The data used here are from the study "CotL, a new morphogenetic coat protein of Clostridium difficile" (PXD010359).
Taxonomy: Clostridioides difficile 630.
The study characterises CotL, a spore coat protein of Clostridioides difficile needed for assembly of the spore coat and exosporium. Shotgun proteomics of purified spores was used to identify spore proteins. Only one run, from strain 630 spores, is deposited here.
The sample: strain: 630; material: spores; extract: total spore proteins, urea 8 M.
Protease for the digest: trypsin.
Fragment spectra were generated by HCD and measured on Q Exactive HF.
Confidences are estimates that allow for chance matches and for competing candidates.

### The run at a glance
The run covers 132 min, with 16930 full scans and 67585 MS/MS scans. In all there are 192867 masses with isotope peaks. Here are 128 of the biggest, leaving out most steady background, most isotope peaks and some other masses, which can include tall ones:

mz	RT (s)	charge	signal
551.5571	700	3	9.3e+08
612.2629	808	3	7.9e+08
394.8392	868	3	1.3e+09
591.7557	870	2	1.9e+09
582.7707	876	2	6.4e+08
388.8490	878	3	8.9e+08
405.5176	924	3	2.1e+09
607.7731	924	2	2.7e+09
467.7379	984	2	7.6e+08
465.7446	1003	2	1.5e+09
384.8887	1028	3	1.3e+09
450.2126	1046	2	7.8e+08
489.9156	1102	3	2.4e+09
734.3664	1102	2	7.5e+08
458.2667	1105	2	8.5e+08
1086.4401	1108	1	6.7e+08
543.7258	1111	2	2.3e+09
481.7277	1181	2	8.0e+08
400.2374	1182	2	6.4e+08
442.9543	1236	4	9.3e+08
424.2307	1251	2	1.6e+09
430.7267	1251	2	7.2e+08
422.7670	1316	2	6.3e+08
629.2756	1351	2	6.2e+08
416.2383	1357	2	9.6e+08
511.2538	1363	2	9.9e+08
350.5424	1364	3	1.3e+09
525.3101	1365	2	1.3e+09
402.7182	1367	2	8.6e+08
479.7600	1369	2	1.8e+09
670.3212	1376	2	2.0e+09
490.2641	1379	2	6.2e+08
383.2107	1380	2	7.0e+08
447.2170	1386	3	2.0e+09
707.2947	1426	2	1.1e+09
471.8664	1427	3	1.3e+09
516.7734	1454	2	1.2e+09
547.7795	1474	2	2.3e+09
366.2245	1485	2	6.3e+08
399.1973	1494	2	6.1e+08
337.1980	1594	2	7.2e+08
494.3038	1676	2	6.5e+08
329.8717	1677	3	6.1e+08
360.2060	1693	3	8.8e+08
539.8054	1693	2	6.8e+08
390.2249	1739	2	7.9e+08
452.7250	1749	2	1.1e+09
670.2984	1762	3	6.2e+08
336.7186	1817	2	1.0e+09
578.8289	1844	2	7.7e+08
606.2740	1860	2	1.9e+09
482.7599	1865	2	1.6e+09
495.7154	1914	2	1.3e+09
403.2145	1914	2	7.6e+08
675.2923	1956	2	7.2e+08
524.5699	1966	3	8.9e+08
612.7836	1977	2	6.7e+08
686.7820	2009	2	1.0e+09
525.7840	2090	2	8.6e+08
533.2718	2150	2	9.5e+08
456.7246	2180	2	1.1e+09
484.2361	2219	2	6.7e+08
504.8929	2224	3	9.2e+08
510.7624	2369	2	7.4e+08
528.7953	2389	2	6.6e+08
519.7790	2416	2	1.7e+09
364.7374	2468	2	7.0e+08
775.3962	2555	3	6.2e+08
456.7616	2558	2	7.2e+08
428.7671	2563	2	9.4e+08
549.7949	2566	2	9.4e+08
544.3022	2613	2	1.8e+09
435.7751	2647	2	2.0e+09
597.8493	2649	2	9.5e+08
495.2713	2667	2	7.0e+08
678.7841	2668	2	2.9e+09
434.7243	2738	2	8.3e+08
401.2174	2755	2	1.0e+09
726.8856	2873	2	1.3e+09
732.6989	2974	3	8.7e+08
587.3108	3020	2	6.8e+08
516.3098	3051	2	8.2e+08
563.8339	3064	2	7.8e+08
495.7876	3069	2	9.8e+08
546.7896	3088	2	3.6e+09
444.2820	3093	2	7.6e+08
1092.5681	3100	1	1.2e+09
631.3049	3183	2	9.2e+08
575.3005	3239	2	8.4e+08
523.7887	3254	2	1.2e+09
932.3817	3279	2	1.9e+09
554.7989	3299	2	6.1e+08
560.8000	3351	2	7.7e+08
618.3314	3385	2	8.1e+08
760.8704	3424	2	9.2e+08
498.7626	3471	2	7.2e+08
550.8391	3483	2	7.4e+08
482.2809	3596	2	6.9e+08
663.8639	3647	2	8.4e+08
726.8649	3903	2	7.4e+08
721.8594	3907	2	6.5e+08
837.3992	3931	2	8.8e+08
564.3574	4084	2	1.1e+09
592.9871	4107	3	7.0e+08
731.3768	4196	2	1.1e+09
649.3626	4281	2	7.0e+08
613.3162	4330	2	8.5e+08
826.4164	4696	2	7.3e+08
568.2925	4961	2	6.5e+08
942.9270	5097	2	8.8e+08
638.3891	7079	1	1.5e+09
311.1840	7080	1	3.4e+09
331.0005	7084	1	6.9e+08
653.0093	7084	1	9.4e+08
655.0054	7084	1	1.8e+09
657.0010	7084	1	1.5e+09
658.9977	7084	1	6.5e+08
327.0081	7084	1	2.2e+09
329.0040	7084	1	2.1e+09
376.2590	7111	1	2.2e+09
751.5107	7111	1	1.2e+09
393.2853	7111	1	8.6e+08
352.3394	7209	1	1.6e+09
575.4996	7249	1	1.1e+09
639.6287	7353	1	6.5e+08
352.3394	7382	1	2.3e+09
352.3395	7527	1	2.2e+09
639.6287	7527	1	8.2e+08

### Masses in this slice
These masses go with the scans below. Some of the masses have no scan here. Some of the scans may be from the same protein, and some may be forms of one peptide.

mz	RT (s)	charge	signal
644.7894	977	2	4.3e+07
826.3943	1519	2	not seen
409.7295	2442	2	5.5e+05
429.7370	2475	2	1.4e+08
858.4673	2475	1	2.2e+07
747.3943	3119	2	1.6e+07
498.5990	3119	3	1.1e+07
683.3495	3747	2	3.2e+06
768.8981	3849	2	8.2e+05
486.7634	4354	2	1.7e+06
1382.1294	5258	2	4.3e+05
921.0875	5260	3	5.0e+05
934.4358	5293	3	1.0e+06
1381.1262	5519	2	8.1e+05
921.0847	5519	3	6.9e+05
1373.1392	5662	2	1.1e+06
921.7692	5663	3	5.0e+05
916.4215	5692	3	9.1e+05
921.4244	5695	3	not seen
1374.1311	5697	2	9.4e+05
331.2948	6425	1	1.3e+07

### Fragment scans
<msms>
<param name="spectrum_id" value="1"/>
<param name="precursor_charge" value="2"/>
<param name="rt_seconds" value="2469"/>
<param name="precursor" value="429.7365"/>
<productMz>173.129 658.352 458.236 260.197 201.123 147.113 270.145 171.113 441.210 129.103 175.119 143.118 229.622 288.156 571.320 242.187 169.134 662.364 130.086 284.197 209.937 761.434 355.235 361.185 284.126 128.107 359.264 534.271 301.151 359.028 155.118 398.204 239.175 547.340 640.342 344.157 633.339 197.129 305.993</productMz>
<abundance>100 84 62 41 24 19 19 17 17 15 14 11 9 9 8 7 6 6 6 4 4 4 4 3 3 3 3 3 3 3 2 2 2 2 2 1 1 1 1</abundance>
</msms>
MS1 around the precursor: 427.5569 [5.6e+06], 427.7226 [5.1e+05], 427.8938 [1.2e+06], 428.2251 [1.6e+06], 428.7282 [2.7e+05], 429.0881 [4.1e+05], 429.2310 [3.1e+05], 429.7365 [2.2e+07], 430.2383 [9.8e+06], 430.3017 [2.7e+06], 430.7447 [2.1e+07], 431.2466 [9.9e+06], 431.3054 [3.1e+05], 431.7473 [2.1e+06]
Assignment: SLSLPGER
How sure: confident
Source protein: Aminotransferase (CD630_28280, Q183R4)
What each peak is:
* 175.119 = y1
* 361.185 = y3
* 458.236 = y4
* 229.622 = y4++
* 571.320 = y5
* 658.352 = y6
* 201.123 = b2
* 288.156 = b3
* 344.157 = y3-NH3
* 441.210 = y4-NH3
* 640.342 = y6-H2O
* 270.145 = b3-H2O
* 173.129 = a2
* 284.126 = int. PGE

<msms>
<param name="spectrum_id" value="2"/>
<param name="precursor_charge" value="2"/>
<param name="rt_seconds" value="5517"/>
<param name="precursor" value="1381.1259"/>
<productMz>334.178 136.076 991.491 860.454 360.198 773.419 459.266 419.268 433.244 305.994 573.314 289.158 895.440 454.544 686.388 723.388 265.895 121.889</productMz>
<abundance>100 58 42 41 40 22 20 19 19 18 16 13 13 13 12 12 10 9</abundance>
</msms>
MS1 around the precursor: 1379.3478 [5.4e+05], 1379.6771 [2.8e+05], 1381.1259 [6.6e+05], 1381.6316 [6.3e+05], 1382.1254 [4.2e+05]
Assignment: IGYIVAN[Deamidated]GQM[Oxidation]DDFDDVMSSLNVANR
How sure: fairly confident
Source protein: Aminotransferase (CD630_28280, Q183R4)
What each peak is:
* 289.158 = y2
* 360.198 = y3
* 459.266 = y4
* 573.314 = y5
* 686.388 = y6
* 773.419 = y7
* 860.454 = y8
* 991.491 = y9
* 334.178 = b3
* 433.244 = int. GYIV
* 136.076 = imm(Y)

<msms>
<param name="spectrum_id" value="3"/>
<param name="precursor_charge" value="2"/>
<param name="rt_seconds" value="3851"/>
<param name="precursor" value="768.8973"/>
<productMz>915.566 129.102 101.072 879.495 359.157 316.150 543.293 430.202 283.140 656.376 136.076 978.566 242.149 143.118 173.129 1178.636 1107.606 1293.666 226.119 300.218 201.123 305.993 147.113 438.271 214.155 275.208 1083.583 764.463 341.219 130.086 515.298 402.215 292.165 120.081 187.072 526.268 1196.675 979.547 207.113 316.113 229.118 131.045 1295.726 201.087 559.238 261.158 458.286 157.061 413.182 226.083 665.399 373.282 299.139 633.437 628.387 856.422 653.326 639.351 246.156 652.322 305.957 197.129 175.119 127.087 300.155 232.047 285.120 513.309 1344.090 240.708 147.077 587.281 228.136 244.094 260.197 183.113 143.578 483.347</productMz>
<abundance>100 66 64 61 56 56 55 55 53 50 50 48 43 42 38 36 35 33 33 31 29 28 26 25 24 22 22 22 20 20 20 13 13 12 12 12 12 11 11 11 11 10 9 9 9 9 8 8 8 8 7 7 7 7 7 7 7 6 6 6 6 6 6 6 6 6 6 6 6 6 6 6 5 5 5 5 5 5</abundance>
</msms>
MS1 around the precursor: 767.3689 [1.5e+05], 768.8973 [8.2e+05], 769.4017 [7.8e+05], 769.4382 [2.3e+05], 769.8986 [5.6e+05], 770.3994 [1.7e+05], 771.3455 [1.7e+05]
Assignment: [Carbamyl]-SLDAEVDVNIYKK
How sure: fairly confident
Source protein: Aminotransferase (CD630_28280, Q183R4)
What each peak is:
* 147.113 = y1
* 275.208 = y2
* 438.271 = y3
* 665.399 = y5
* 764.463 = y6
* 879.495 = y7
* 978.566 = y8
* 1107.606 = y9
* 1178.636 = y10
* 1293.666 = y11
* 131.045 = b1
* 359.157 = b3
* 559.238 = b5
* 129.102 = y1-H2O
* 130.086 = y1-NH3
* 226.119 = b2-H2O
* 300.155 = int. LDA
* 316.113 = int. DAE
* 136.076 = imm(Y)

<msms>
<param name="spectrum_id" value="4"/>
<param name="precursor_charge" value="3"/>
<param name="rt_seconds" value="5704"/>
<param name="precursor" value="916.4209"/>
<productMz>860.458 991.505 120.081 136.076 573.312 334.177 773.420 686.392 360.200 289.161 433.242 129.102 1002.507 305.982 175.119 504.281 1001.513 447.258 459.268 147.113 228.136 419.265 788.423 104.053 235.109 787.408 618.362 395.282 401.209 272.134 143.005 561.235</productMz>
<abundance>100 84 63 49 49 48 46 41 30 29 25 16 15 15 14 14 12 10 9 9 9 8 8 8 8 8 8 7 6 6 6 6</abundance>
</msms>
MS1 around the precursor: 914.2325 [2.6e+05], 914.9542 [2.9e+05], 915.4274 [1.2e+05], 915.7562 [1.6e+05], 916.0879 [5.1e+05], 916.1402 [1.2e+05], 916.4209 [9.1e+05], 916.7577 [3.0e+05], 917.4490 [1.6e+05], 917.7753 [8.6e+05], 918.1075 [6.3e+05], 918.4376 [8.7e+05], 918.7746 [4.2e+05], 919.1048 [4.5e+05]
Assignment: IGYIVAN[Deamidated]GQMDDFDDVMSSLNVANR picked at isotope +2
How sure: leaning
Not ruled out: IGYIVANGQ[Deamidated]MDDFDDVMSSLNVANR picked at isotope +2 [doubtful]
Source protein: Aminotransferase (CD630_28280, Q183R4)
What each peak is (first sequence):
* 175.119 = y1
* 289.161 = y2
* 360.200 = y3
* 459.268 = y4
* 573.312 = y5
* 686.392 = y6
* 773.420 = y7
* 860.458 = y8
* 991.505 = y9
* 334.177 = b3
* 447.258 = b4
* 272.134 = y2-NH3
* 419.265 = a4
* 228.136 = int. LN
* 433.242 = int. GYIV
* 104.053 = imm(M)
* 120.081 = imm(F)
* 136.076 = imm(Y)

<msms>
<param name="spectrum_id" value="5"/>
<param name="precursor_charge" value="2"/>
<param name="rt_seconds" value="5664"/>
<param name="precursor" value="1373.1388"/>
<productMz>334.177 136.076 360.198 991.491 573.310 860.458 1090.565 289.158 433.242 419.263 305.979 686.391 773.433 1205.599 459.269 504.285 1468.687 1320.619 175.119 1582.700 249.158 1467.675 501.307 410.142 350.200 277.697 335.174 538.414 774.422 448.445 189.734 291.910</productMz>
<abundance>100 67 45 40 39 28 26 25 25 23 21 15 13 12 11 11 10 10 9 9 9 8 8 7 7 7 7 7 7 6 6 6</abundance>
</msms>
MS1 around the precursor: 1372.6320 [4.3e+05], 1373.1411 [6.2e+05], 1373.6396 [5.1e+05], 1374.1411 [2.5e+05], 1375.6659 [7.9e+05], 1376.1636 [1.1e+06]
Assignment: IGYIVANGQMDDFDDVMSSLNVANR picked at isotope +1
How sure: fairly confident
Not ruled out: IGYIVAN[Deamidated]GQMDDFDDVMSSLNVANR [doubtful]
Source protein: Aminotransferase (CD630_28280, Q183R4)
What each peak is (first sequence):
* 175.119 = y1
* 289.158 = y2
* 360.198 = y3
* 459.269 = y4
* 573.310 = y5
* 686.391 = y6
* 773.433 = y7
* 860.458 = y8
* 991.491 = y9
* 1090.565 = y10
* 1205.599 = y11
* 1320.619 = y12
* 1467.675 = y13
* 1582.700 = y14
* 334.177 = b3
* 433.242 = int. GYIV
* 136.076 = imm(Y)
* 1468.687 = y13 M+1

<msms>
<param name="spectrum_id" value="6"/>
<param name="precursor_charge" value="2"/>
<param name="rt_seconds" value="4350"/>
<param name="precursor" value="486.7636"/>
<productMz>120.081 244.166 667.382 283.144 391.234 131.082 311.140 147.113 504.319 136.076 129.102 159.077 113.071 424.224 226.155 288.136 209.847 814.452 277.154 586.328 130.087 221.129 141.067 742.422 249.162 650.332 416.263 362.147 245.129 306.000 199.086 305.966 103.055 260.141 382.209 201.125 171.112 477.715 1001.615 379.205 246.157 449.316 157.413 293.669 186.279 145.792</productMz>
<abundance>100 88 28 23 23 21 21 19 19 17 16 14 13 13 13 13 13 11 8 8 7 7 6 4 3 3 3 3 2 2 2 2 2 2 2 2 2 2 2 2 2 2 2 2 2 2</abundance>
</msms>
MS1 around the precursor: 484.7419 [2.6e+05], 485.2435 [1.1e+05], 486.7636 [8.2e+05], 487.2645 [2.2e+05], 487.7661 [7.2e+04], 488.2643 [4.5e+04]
Assignment: GTFYLFPK
How sure: confident
Source protein: Aminotransferase (CD630_28280, Q183R4)
What each peak is:
* 147.113 = y1
* 244.166 = y2
* 391.234 = y3
* 504.319 = y4
* 667.382 = y5
* 814.452 = y6
* 159.077 = b2
* 129.102 = y1-H2O
* 130.087 = y1-NH3
* 226.155 = y2-H2O
* 141.067 = b2-H2O
* 288.136 = b3-H2O
* 131.082 = a2
* 245.129 = int. FP
* 249.162 = int. YL-CO
* 277.154 = int. YL
* 283.144 = int. FY-CO
* 311.140 = int. FY
* 424.224 = int. FYL
* 120.081 = imm(F)
* 136.076 = imm(Y)

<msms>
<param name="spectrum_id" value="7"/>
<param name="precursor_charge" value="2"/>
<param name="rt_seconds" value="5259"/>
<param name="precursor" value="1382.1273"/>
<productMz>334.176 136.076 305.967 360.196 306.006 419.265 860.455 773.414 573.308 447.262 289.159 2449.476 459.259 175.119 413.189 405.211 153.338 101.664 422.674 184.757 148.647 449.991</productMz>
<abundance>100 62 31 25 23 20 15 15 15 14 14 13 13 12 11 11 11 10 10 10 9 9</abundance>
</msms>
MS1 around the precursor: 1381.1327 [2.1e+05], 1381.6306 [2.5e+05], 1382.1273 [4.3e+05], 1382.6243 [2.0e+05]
Assignment: IGYIVAN[Deamidated]GQM[Oxidation]DDFDDVMSSLNVANR picked at isotope +2
How sure: fairly confident
Source protein: Aminotransferase (CD630_28280, Q183R4)
What each peak is:
* 175.119 = y1
* 289.159 = y2
* 360.196 = y3
* 459.259 = y4
* 573.308 = y5
* 773.414 = y7
* 860.455 = y8
* 334.176 = b3
* 447.262 = b4
* 419.265 = a4
* 136.076 = imm(Y)

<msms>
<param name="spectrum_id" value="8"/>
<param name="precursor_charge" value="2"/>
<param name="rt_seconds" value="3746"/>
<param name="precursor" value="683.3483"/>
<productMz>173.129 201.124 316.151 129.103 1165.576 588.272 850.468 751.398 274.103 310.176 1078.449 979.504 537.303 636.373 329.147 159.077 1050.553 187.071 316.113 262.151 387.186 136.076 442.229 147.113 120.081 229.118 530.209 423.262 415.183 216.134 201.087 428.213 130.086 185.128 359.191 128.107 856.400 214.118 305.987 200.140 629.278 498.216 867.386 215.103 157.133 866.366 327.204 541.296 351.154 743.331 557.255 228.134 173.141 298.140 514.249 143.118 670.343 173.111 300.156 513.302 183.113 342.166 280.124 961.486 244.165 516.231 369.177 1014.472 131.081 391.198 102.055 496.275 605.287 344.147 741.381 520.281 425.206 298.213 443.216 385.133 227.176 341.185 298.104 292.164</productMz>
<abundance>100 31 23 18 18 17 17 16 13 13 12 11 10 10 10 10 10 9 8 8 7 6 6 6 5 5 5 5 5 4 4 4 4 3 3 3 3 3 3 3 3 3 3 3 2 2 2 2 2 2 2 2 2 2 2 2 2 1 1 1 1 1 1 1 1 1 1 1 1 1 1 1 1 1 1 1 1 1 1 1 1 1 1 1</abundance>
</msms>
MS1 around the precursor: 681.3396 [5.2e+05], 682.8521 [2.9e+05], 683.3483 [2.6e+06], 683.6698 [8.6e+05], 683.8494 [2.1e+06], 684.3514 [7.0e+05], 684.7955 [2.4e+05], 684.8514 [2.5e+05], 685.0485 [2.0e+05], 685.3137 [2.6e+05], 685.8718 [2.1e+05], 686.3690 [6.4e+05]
Assignment: SLDAEVDVNIYK
How sure: confident
Source protein: Aminotransferase (CD630_28280, Q183R4)
What each peak is:
* 147.113 = y1
* 310.176 = y2
* 423.262 = y3
* 537.303 = y4
* 636.373 = y5
* 751.398 = y6
* 850.468 = y7
* 979.504 = y8
* 1050.553 = y9
* 1165.576 = y10
* 201.124 = b2
* 316.151 = b3
* 387.186 = b4
* 516.231 = b5
* 129.103 = y1-H2O
* 130.086 = y1-NH3
* 292.164 = y2-H2O
* 520.281 = y4-NH3
* 183.113 = b2-H2O
* 298.140 = b3-H2O
* 369.177 = b4-H2O
* 498.216 = b5-H2O
* 173.129 = a2
* 359.191 = a4
* 159.077 = int. DA-CO
* 187.071 = int. DA
* 200.140 = int. NI-CO
* 201.087 = int. AE
* 214.118 = int. VN
* 215.103 = int. VD
* 228.134 = int. NI
* 229.118 = int. LD
* 298.104 = int. DAE-H2O
* 300.156 = int. LDA
* 316.113 = int. DAE
* 327.204 = int. VNI
* 329.147 = int. DVN
* 344.147 = int. EVD
* 391.198 = int. NIY
* 415.183 = int. DAEV
* 428.213 = int. VDVN
* 442.229 = int. DVNI
* 443.216 = int. EVDV
* 102.055 = imm(E)
* 136.076 = imm(Y)

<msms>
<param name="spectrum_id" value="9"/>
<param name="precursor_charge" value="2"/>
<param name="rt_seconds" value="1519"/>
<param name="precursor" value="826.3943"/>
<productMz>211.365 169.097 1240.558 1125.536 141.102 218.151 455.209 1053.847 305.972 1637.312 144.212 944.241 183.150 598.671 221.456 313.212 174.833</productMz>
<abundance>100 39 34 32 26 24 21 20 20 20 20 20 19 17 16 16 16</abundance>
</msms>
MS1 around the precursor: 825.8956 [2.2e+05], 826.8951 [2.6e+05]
Assignment: APIEDDKKFC[Carbamidomethyl]NDAK picked at isotope +1
How sure: fairly confident
Source protein: Aminotransferase (CD630_28280, Q183R4)
What each peak is:
* 218.151 = y2
* 1125.536 = y9
* 1240.558 = y10
* 169.097 = b2
* 141.102 = a2

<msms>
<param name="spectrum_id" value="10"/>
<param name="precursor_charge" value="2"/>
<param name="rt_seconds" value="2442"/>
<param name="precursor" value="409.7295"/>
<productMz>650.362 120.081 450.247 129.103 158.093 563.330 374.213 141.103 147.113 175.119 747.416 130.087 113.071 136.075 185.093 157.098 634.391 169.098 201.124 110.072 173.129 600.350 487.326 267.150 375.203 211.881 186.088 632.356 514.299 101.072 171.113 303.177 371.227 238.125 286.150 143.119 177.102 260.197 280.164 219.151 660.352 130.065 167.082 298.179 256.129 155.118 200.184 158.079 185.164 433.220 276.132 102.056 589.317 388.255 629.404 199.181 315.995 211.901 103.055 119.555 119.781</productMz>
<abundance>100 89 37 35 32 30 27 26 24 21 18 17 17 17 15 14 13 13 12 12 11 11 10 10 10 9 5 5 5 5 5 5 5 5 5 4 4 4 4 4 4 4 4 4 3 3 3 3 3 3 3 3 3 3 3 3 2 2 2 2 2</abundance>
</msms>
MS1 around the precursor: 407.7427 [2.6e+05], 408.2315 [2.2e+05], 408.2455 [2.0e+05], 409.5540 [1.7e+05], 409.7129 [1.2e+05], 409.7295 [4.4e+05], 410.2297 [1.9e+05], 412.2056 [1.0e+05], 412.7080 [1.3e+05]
Assignment: APSLFQR
How sure: confident
Source protein: Aminotransferase (CD630_28280, Q183R4)
What each peak is:
* 175.119 = y1
* 303.177 = y2
* 450.247 = y3
* 563.330 = y4
* 650.362 = y5
* 747.416 = y6
* 374.213 = y6++
* 169.098 = b2
* 256.129 = b3
* 158.093 = y1-NH3
* 286.150 = y2-NH3
* 433.220 = y3-NH3
* 632.356 = y5-H2O
* 141.103 = a2
* 157.098 = int. PS-CO
* 167.082 = int. PS-H2O
* 173.129 = int. SL-CO
* 185.093 = int. PS
* 201.124 = int. SL
* 101.072 = imm(Q)
* 120.081 = imm(F)

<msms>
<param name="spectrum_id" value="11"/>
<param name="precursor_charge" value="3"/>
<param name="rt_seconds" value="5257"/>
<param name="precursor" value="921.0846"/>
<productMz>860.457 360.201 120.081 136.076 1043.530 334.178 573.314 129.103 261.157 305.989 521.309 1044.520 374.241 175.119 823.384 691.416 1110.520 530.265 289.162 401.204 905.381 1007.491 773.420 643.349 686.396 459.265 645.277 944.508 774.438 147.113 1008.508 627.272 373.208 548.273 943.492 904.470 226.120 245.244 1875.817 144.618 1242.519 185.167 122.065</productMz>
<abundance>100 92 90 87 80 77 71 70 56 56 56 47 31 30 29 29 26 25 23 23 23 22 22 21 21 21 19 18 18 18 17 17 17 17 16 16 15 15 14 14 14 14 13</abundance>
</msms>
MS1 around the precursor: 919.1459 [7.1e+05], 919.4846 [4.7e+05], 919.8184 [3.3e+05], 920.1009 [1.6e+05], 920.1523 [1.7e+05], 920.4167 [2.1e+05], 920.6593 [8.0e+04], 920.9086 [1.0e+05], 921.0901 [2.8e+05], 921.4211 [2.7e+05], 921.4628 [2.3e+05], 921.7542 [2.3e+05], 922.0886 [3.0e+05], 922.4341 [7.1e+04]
The same neutral mass as scan 2, in a different charge state, but 4 min earlier. A modification may sit on another residue here, which would move the fragments between the two sites. Recurring here: scan 2's b3, y2, y3, y4, y5, y6, y7 and y8.
Assignment: IGYIVAN[Deamidated]GQMDDFDDVM[Oxidation]SSLNVANR
How sure: fairly confident
Source protein: Aminotransferase (CD630_28280, Q183R4)
What each peak is:
* 175.119 = y1
* 289.162 = y2
* 360.201 = y3
* 459.265 = y4
* 573.314 = y5
* 686.396 = y6
* 773.420 = y7
* 860.457 = y8
* 1007.491 = y9
* 334.178 = b3
* 943.492 = y9-CH4SO
* 120.081 = imm(F)
* 136.076 = imm(Y)

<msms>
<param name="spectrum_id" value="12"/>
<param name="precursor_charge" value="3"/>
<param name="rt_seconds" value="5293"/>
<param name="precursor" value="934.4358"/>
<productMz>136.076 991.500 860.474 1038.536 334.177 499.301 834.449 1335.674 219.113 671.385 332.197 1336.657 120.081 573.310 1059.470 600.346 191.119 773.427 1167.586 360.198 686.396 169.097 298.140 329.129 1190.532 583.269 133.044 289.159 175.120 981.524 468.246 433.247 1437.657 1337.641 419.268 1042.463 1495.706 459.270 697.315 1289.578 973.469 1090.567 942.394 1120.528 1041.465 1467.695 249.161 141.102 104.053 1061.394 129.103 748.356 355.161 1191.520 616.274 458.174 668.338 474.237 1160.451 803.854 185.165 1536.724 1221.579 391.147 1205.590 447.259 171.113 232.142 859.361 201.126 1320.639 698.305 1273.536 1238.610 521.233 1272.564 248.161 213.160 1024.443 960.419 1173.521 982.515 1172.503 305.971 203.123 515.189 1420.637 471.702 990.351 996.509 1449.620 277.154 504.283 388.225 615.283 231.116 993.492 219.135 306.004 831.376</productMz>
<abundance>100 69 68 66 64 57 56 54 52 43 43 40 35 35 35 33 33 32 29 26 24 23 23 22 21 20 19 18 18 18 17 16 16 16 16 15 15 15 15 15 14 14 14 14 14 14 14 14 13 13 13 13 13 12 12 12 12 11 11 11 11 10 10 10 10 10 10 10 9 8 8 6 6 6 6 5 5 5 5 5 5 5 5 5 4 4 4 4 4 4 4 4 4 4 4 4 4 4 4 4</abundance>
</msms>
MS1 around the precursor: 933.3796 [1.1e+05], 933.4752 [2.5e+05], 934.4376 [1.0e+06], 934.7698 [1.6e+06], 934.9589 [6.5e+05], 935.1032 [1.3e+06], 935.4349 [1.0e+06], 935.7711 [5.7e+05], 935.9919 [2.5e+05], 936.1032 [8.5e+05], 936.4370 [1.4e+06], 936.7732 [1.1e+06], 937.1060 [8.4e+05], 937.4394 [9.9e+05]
Assignment: IGYIVANGQM[Carbamidomethyl]DDFDDVMSSLNVANR
How sure: doubtful
Not ruled out: IGYIVANGQMDD[Carbamidomethyl]FDDVMSSLNVANR [doubtful]; IGYIVANGQMD[Carbamidomethyl]DFDDVMSSLNVANR [doubtful]
Source protein: Aminotransferase (CD630_28280, Q183R4), if the peptide is right
What each peak is (first sequence):
* 175.120 = y1
* 289.159 = y2
* 360.198 = y3
* 459.270 = y4
* 573.310 = y5
* 686.396 = y6
* 773.427 = y7
* 860.474 = y8
* 991.500 = y9
* 1090.567 = y10
* 1205.590 = y11
* 1320.639 = y12
* 1467.695 = y13
* 171.113 = b2
* 334.177 = b3
* 447.259 = b4
* 419.268 = a4
* 433.247 = int. GYIV
* 104.053 = imm(M)
* 120.081 = imm(F)
* 136.076 = imm(Y)

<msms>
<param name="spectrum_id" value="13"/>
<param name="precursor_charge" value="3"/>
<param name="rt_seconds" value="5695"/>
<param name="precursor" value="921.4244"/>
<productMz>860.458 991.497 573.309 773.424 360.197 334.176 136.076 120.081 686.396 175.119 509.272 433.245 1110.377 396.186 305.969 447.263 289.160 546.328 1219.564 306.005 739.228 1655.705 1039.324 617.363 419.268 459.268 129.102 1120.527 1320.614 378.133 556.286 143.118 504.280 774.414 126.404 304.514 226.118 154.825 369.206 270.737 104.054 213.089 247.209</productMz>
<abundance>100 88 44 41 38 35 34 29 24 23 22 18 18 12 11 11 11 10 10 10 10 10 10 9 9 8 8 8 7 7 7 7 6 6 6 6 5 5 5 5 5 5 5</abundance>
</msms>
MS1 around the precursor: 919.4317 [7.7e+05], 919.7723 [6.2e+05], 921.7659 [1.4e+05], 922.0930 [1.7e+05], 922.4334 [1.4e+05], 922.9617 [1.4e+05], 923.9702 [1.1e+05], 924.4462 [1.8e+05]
Assignment: IGYIVANGQM[Oxidation]DDFDDVMSSLNVANR picked at isotope +2
How sure: tentative
Not ruled out: IGYIVAN[Deamidated]GQM[Oxidation]DDFDDVMSSLNVANR picked at isotope +1 [doubtful]
Source protein: Aminotransferase (CD630_28280, Q183R4)
What each peak is (first sequence):
* 175.119 = y1
* 289.160 = y2
* 360.197 = y3
* 459.268 = y4
* 573.309 = y5
* 686.396 = y6
* 773.424 = y7
* 860.458 = y8
* 991.497 = y9
* 1320.614 = y12
* 334.176 = b3
* 447.263 = b4
* 546.328 = b5
* 617.363 = b6
* 556.286 = y5-NH3
* 143.118 = a2
* 433.245 = int. GYIV
* 104.054 = imm(M)
* 120.081 = imm(F)
* 136.076 = imm(Y)

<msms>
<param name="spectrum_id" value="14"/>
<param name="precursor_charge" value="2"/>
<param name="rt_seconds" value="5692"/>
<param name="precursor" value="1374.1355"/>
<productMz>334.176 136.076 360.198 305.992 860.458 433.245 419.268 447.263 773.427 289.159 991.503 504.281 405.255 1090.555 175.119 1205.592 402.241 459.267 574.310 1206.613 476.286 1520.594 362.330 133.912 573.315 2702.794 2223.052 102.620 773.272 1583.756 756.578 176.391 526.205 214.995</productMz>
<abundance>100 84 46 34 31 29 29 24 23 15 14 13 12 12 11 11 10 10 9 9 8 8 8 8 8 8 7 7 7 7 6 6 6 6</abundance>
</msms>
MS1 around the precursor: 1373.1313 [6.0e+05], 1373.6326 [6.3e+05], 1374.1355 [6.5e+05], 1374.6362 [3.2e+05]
Assignment: IGYIVAN[Deamidated]GQMDDFDDVMSSLNVANR picked at isotope +2
How sure: leaning
Not ruled out: IGYIVANGQMDDFDDVMSSLNVANR picked at isotope +3 [doubtful]
Source protein: Aminotransferase (CD630_28280, Q183R4)
What each peak is (first sequence):
* 175.119 = y1
* 289.159 = y2
* 360.198 = y3
* 459.267 = y4
* 573.315 = y5
* 773.427 = y7
* 860.458 = y8
* 991.503 = y9
* 1090.555 = y10
* 1205.592 = y11
* 334.176 = b3
* 447.263 = b4
* 419.268 = a4
* 433.245 = int. GYIV
* 136.076 = imm(Y)

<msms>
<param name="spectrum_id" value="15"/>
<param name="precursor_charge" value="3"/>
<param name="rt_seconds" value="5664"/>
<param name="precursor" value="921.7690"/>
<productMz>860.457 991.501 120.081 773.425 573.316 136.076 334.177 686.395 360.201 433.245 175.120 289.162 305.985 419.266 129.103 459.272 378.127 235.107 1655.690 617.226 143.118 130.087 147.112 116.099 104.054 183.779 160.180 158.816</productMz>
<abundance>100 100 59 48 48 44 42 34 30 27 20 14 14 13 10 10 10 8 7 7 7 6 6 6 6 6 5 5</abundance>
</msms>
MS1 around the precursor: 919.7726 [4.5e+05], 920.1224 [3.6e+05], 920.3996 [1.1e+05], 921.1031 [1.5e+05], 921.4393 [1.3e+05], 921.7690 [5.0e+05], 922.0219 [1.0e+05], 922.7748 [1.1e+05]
Assignment: IGYIVANGQM[Oxidation]DDFDDVMSSLNVANR picked at isotope +3
How sure: leaning
Not ruled out: IGYIVAN[Deamidated]GQM[Oxidation]DDFDDVMSSLNVANR picked at isotope +2 [doubtful]
Source protein: Aminotransferase (CD630_28280, Q183R4)
What each peak is (first sequence):
* 175.120 = y1
* 289.162 = y2
* 360.201 = y3
* 459.272 = y4
* 573.316 = y5
* 686.395 = y6
* 773.425 = y7
* 860.457 = y8
* 991.501 = y9
* 334.177 = b3
* 143.118 = a2
* 433.245 = int. GYIV
* 104.054 = imm(M)
* 120.081 = imm(F)
* 136.076 = imm(Y)

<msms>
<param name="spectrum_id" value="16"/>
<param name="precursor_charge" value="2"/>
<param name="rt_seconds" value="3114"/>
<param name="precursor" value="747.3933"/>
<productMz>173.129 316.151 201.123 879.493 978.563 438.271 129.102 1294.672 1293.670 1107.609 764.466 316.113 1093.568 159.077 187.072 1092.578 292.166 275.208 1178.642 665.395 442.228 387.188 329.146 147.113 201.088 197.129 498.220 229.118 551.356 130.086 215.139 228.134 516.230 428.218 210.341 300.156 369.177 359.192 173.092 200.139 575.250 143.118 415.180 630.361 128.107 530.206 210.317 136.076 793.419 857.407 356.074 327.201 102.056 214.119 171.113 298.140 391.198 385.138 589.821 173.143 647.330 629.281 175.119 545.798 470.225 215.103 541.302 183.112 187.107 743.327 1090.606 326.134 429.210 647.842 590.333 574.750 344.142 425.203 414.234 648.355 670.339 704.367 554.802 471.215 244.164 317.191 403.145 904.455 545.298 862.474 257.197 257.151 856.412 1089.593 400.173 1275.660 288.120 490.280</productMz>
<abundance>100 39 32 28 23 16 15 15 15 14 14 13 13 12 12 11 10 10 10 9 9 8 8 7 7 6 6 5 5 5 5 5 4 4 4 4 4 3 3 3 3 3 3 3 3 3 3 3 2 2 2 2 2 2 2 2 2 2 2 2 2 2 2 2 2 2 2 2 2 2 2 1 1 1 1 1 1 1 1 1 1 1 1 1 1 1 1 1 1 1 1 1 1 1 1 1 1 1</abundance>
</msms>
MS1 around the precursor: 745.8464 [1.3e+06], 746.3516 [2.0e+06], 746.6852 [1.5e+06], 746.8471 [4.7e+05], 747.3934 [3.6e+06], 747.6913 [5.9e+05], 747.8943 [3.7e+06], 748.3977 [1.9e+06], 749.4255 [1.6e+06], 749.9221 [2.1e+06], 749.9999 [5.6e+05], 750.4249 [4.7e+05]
Compared with scan 3, the neutral mass is about 43.01 Da lighter. Shared peaks include scan 3's y3, y5, y6, y7, y8, y9, y10 and y11. Shifted by that mass: scan 3's b3 to 316.151, b5 to 516.230.
Assignment: SLDAEVDVNIYKK
How sure: confident
Source protein: Aminotransferase (CD630_28280, Q183R4)
What each peak is:
* 147.113 = y1
* 275.208 = y2
* 438.271 = y3
* 551.356 = y4
* 665.395 = y5
* 764.466 = y6
* 879.493 = y7
* 978.563 = y8
* 1107.609 = y9
* 1178.642 = y10
* 589.821 = y10++
* 1293.670 = y11
* 201.123 = b2
* 316.151 = b3
* 387.188 = b4
* 516.230 = b5
* 129.102 = y1-H2O
* 130.086 = y1-NH3
* 257.197 = y2-H2O
* 862.474 = y7-NH3
* 1089.593 = y9-H2O
* 545.298 = y9-H2O++
* 545.798 = y9-NH3++
* 1275.660 = y11-H2O
* 183.112 = b2-H2O
* 298.140 = b3-H2O
* 369.177 = b4-H2O
* 498.220 = b5-H2O
* 173.129 = a2
* 359.192 = a4
* 159.077 = int. DA-CO
* 173.092 = int. AE-CO
* 187.072 = int. DA
* 187.107 = int. VD-CO
* 200.139 = int. NI-CO
* 201.088 = int. AE
* 214.119 = int. VN
* 215.103 = int. VD
* 228.134 = int. NI
* 229.118 = int. LD
* 292.166 = int. YK
* 300.156 = int. LDA
* 316.113 = int. DAE
* 326.134 = int. EVD-H2O
* 327.201 = int. VNI
* 329.146 = int. DVN
* 344.142 = int. EVD
* 391.198 = int. NIY
* 415.180 = int. DAEV
* 442.228 = int. DVNI
* 102.056 = imm(E)
* 136.076 = imm(Y)
* 1090.606 = y9-H2O M+1
* 1294.672 = y11 M+1

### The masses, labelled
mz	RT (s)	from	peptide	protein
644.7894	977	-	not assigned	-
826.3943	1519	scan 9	APIEDDKKFC[Carbamidomethyl]NDAK picked at isotope +1	Aminotransferase (Q183R4)
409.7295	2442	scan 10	APSLFQR	Aminotransferase (Q183R4)
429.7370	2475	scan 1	SLSLPGER	Aminotransferase (Q183R4)
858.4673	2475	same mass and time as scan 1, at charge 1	SLSLPGER	Aminotransferase (Q183R4)
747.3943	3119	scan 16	SLDAEVDVNIYKK	Aminotransferase (Q183R4)
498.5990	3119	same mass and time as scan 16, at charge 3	SLDAEVDVNIYKK	Aminotransferase (Q183R4)
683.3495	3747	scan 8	SLDAEVDVNIYK	Aminotransferase (Q183R4)
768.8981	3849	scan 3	[Carbamyl]-SLDAEVDVNIYKK	Aminotransferase (Q183R4)
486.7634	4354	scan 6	GTFYLFPK	Aminotransferase (Q183R4)
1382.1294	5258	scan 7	IGYIVAN[Deamidated]GQM[Oxidation]DDFDDVMSSLNVANR picked at isotope +2	Aminotransferase (Q183R4)
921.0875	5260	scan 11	IGYIVAN[Deamidated]GQMDDFDDVM[Oxidation]SSLNVANR	Aminotransferase (Q183R4)
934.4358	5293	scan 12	IGYIVANGQM[Carbamidomethyl]DDFDDVMSSLNVANR (only a guess)	Aminotransferase (Q183R4), if the peptide is right
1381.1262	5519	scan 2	IGYIVAN[Deamidated]GQM[Oxidation]DDFDDVMSSLNVANR	Aminotransferase (Q183R4)
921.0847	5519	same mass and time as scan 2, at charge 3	IGYIVAN[Deamidated]GQM[Oxidation]DDFDDVMSSLNVANR	Aminotransferase (Q183R4)
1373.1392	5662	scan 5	IGYIVANGQMDDFDDVMSSLNVANR picked at isotope +1	Aminotransferase (Q183R4)
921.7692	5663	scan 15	IGYIVANGQM[Oxidation]DDFDDVMSSLNVANR picked at isotope +3 (uncertain)	Aminotransferase (Q183R4)
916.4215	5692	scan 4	IGYIVAN[Deamidated]GQMDDFDDVMSSLNVANR picked at isotope +2 (uncertain)	Aminotransferase (Q183R4)
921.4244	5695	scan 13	IGYIVANGQM[Oxidation]DDFDDVMSSLNVANR picked at isotope +2 (uncertain)	Aminotransferase (Q183R4)
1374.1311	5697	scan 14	IGYIVAN[Deamidated]GQMDDFDDVMSSLNVANR picked at isotope +2 (uncertain)	Aminotransferase (Q183R4)
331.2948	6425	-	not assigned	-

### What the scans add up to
- Scans 1, 2, 3, 4, 5, 6, 7, 8, 9, 10, 11, 13, 14, 15 and 16: 7 peptides of Aminotransferase (CD630_28280, Q183R4). These scans cover residues 249-281, 288-294, 299-311 and 332-353 of its 399 residues. Scan 12 may belong here too.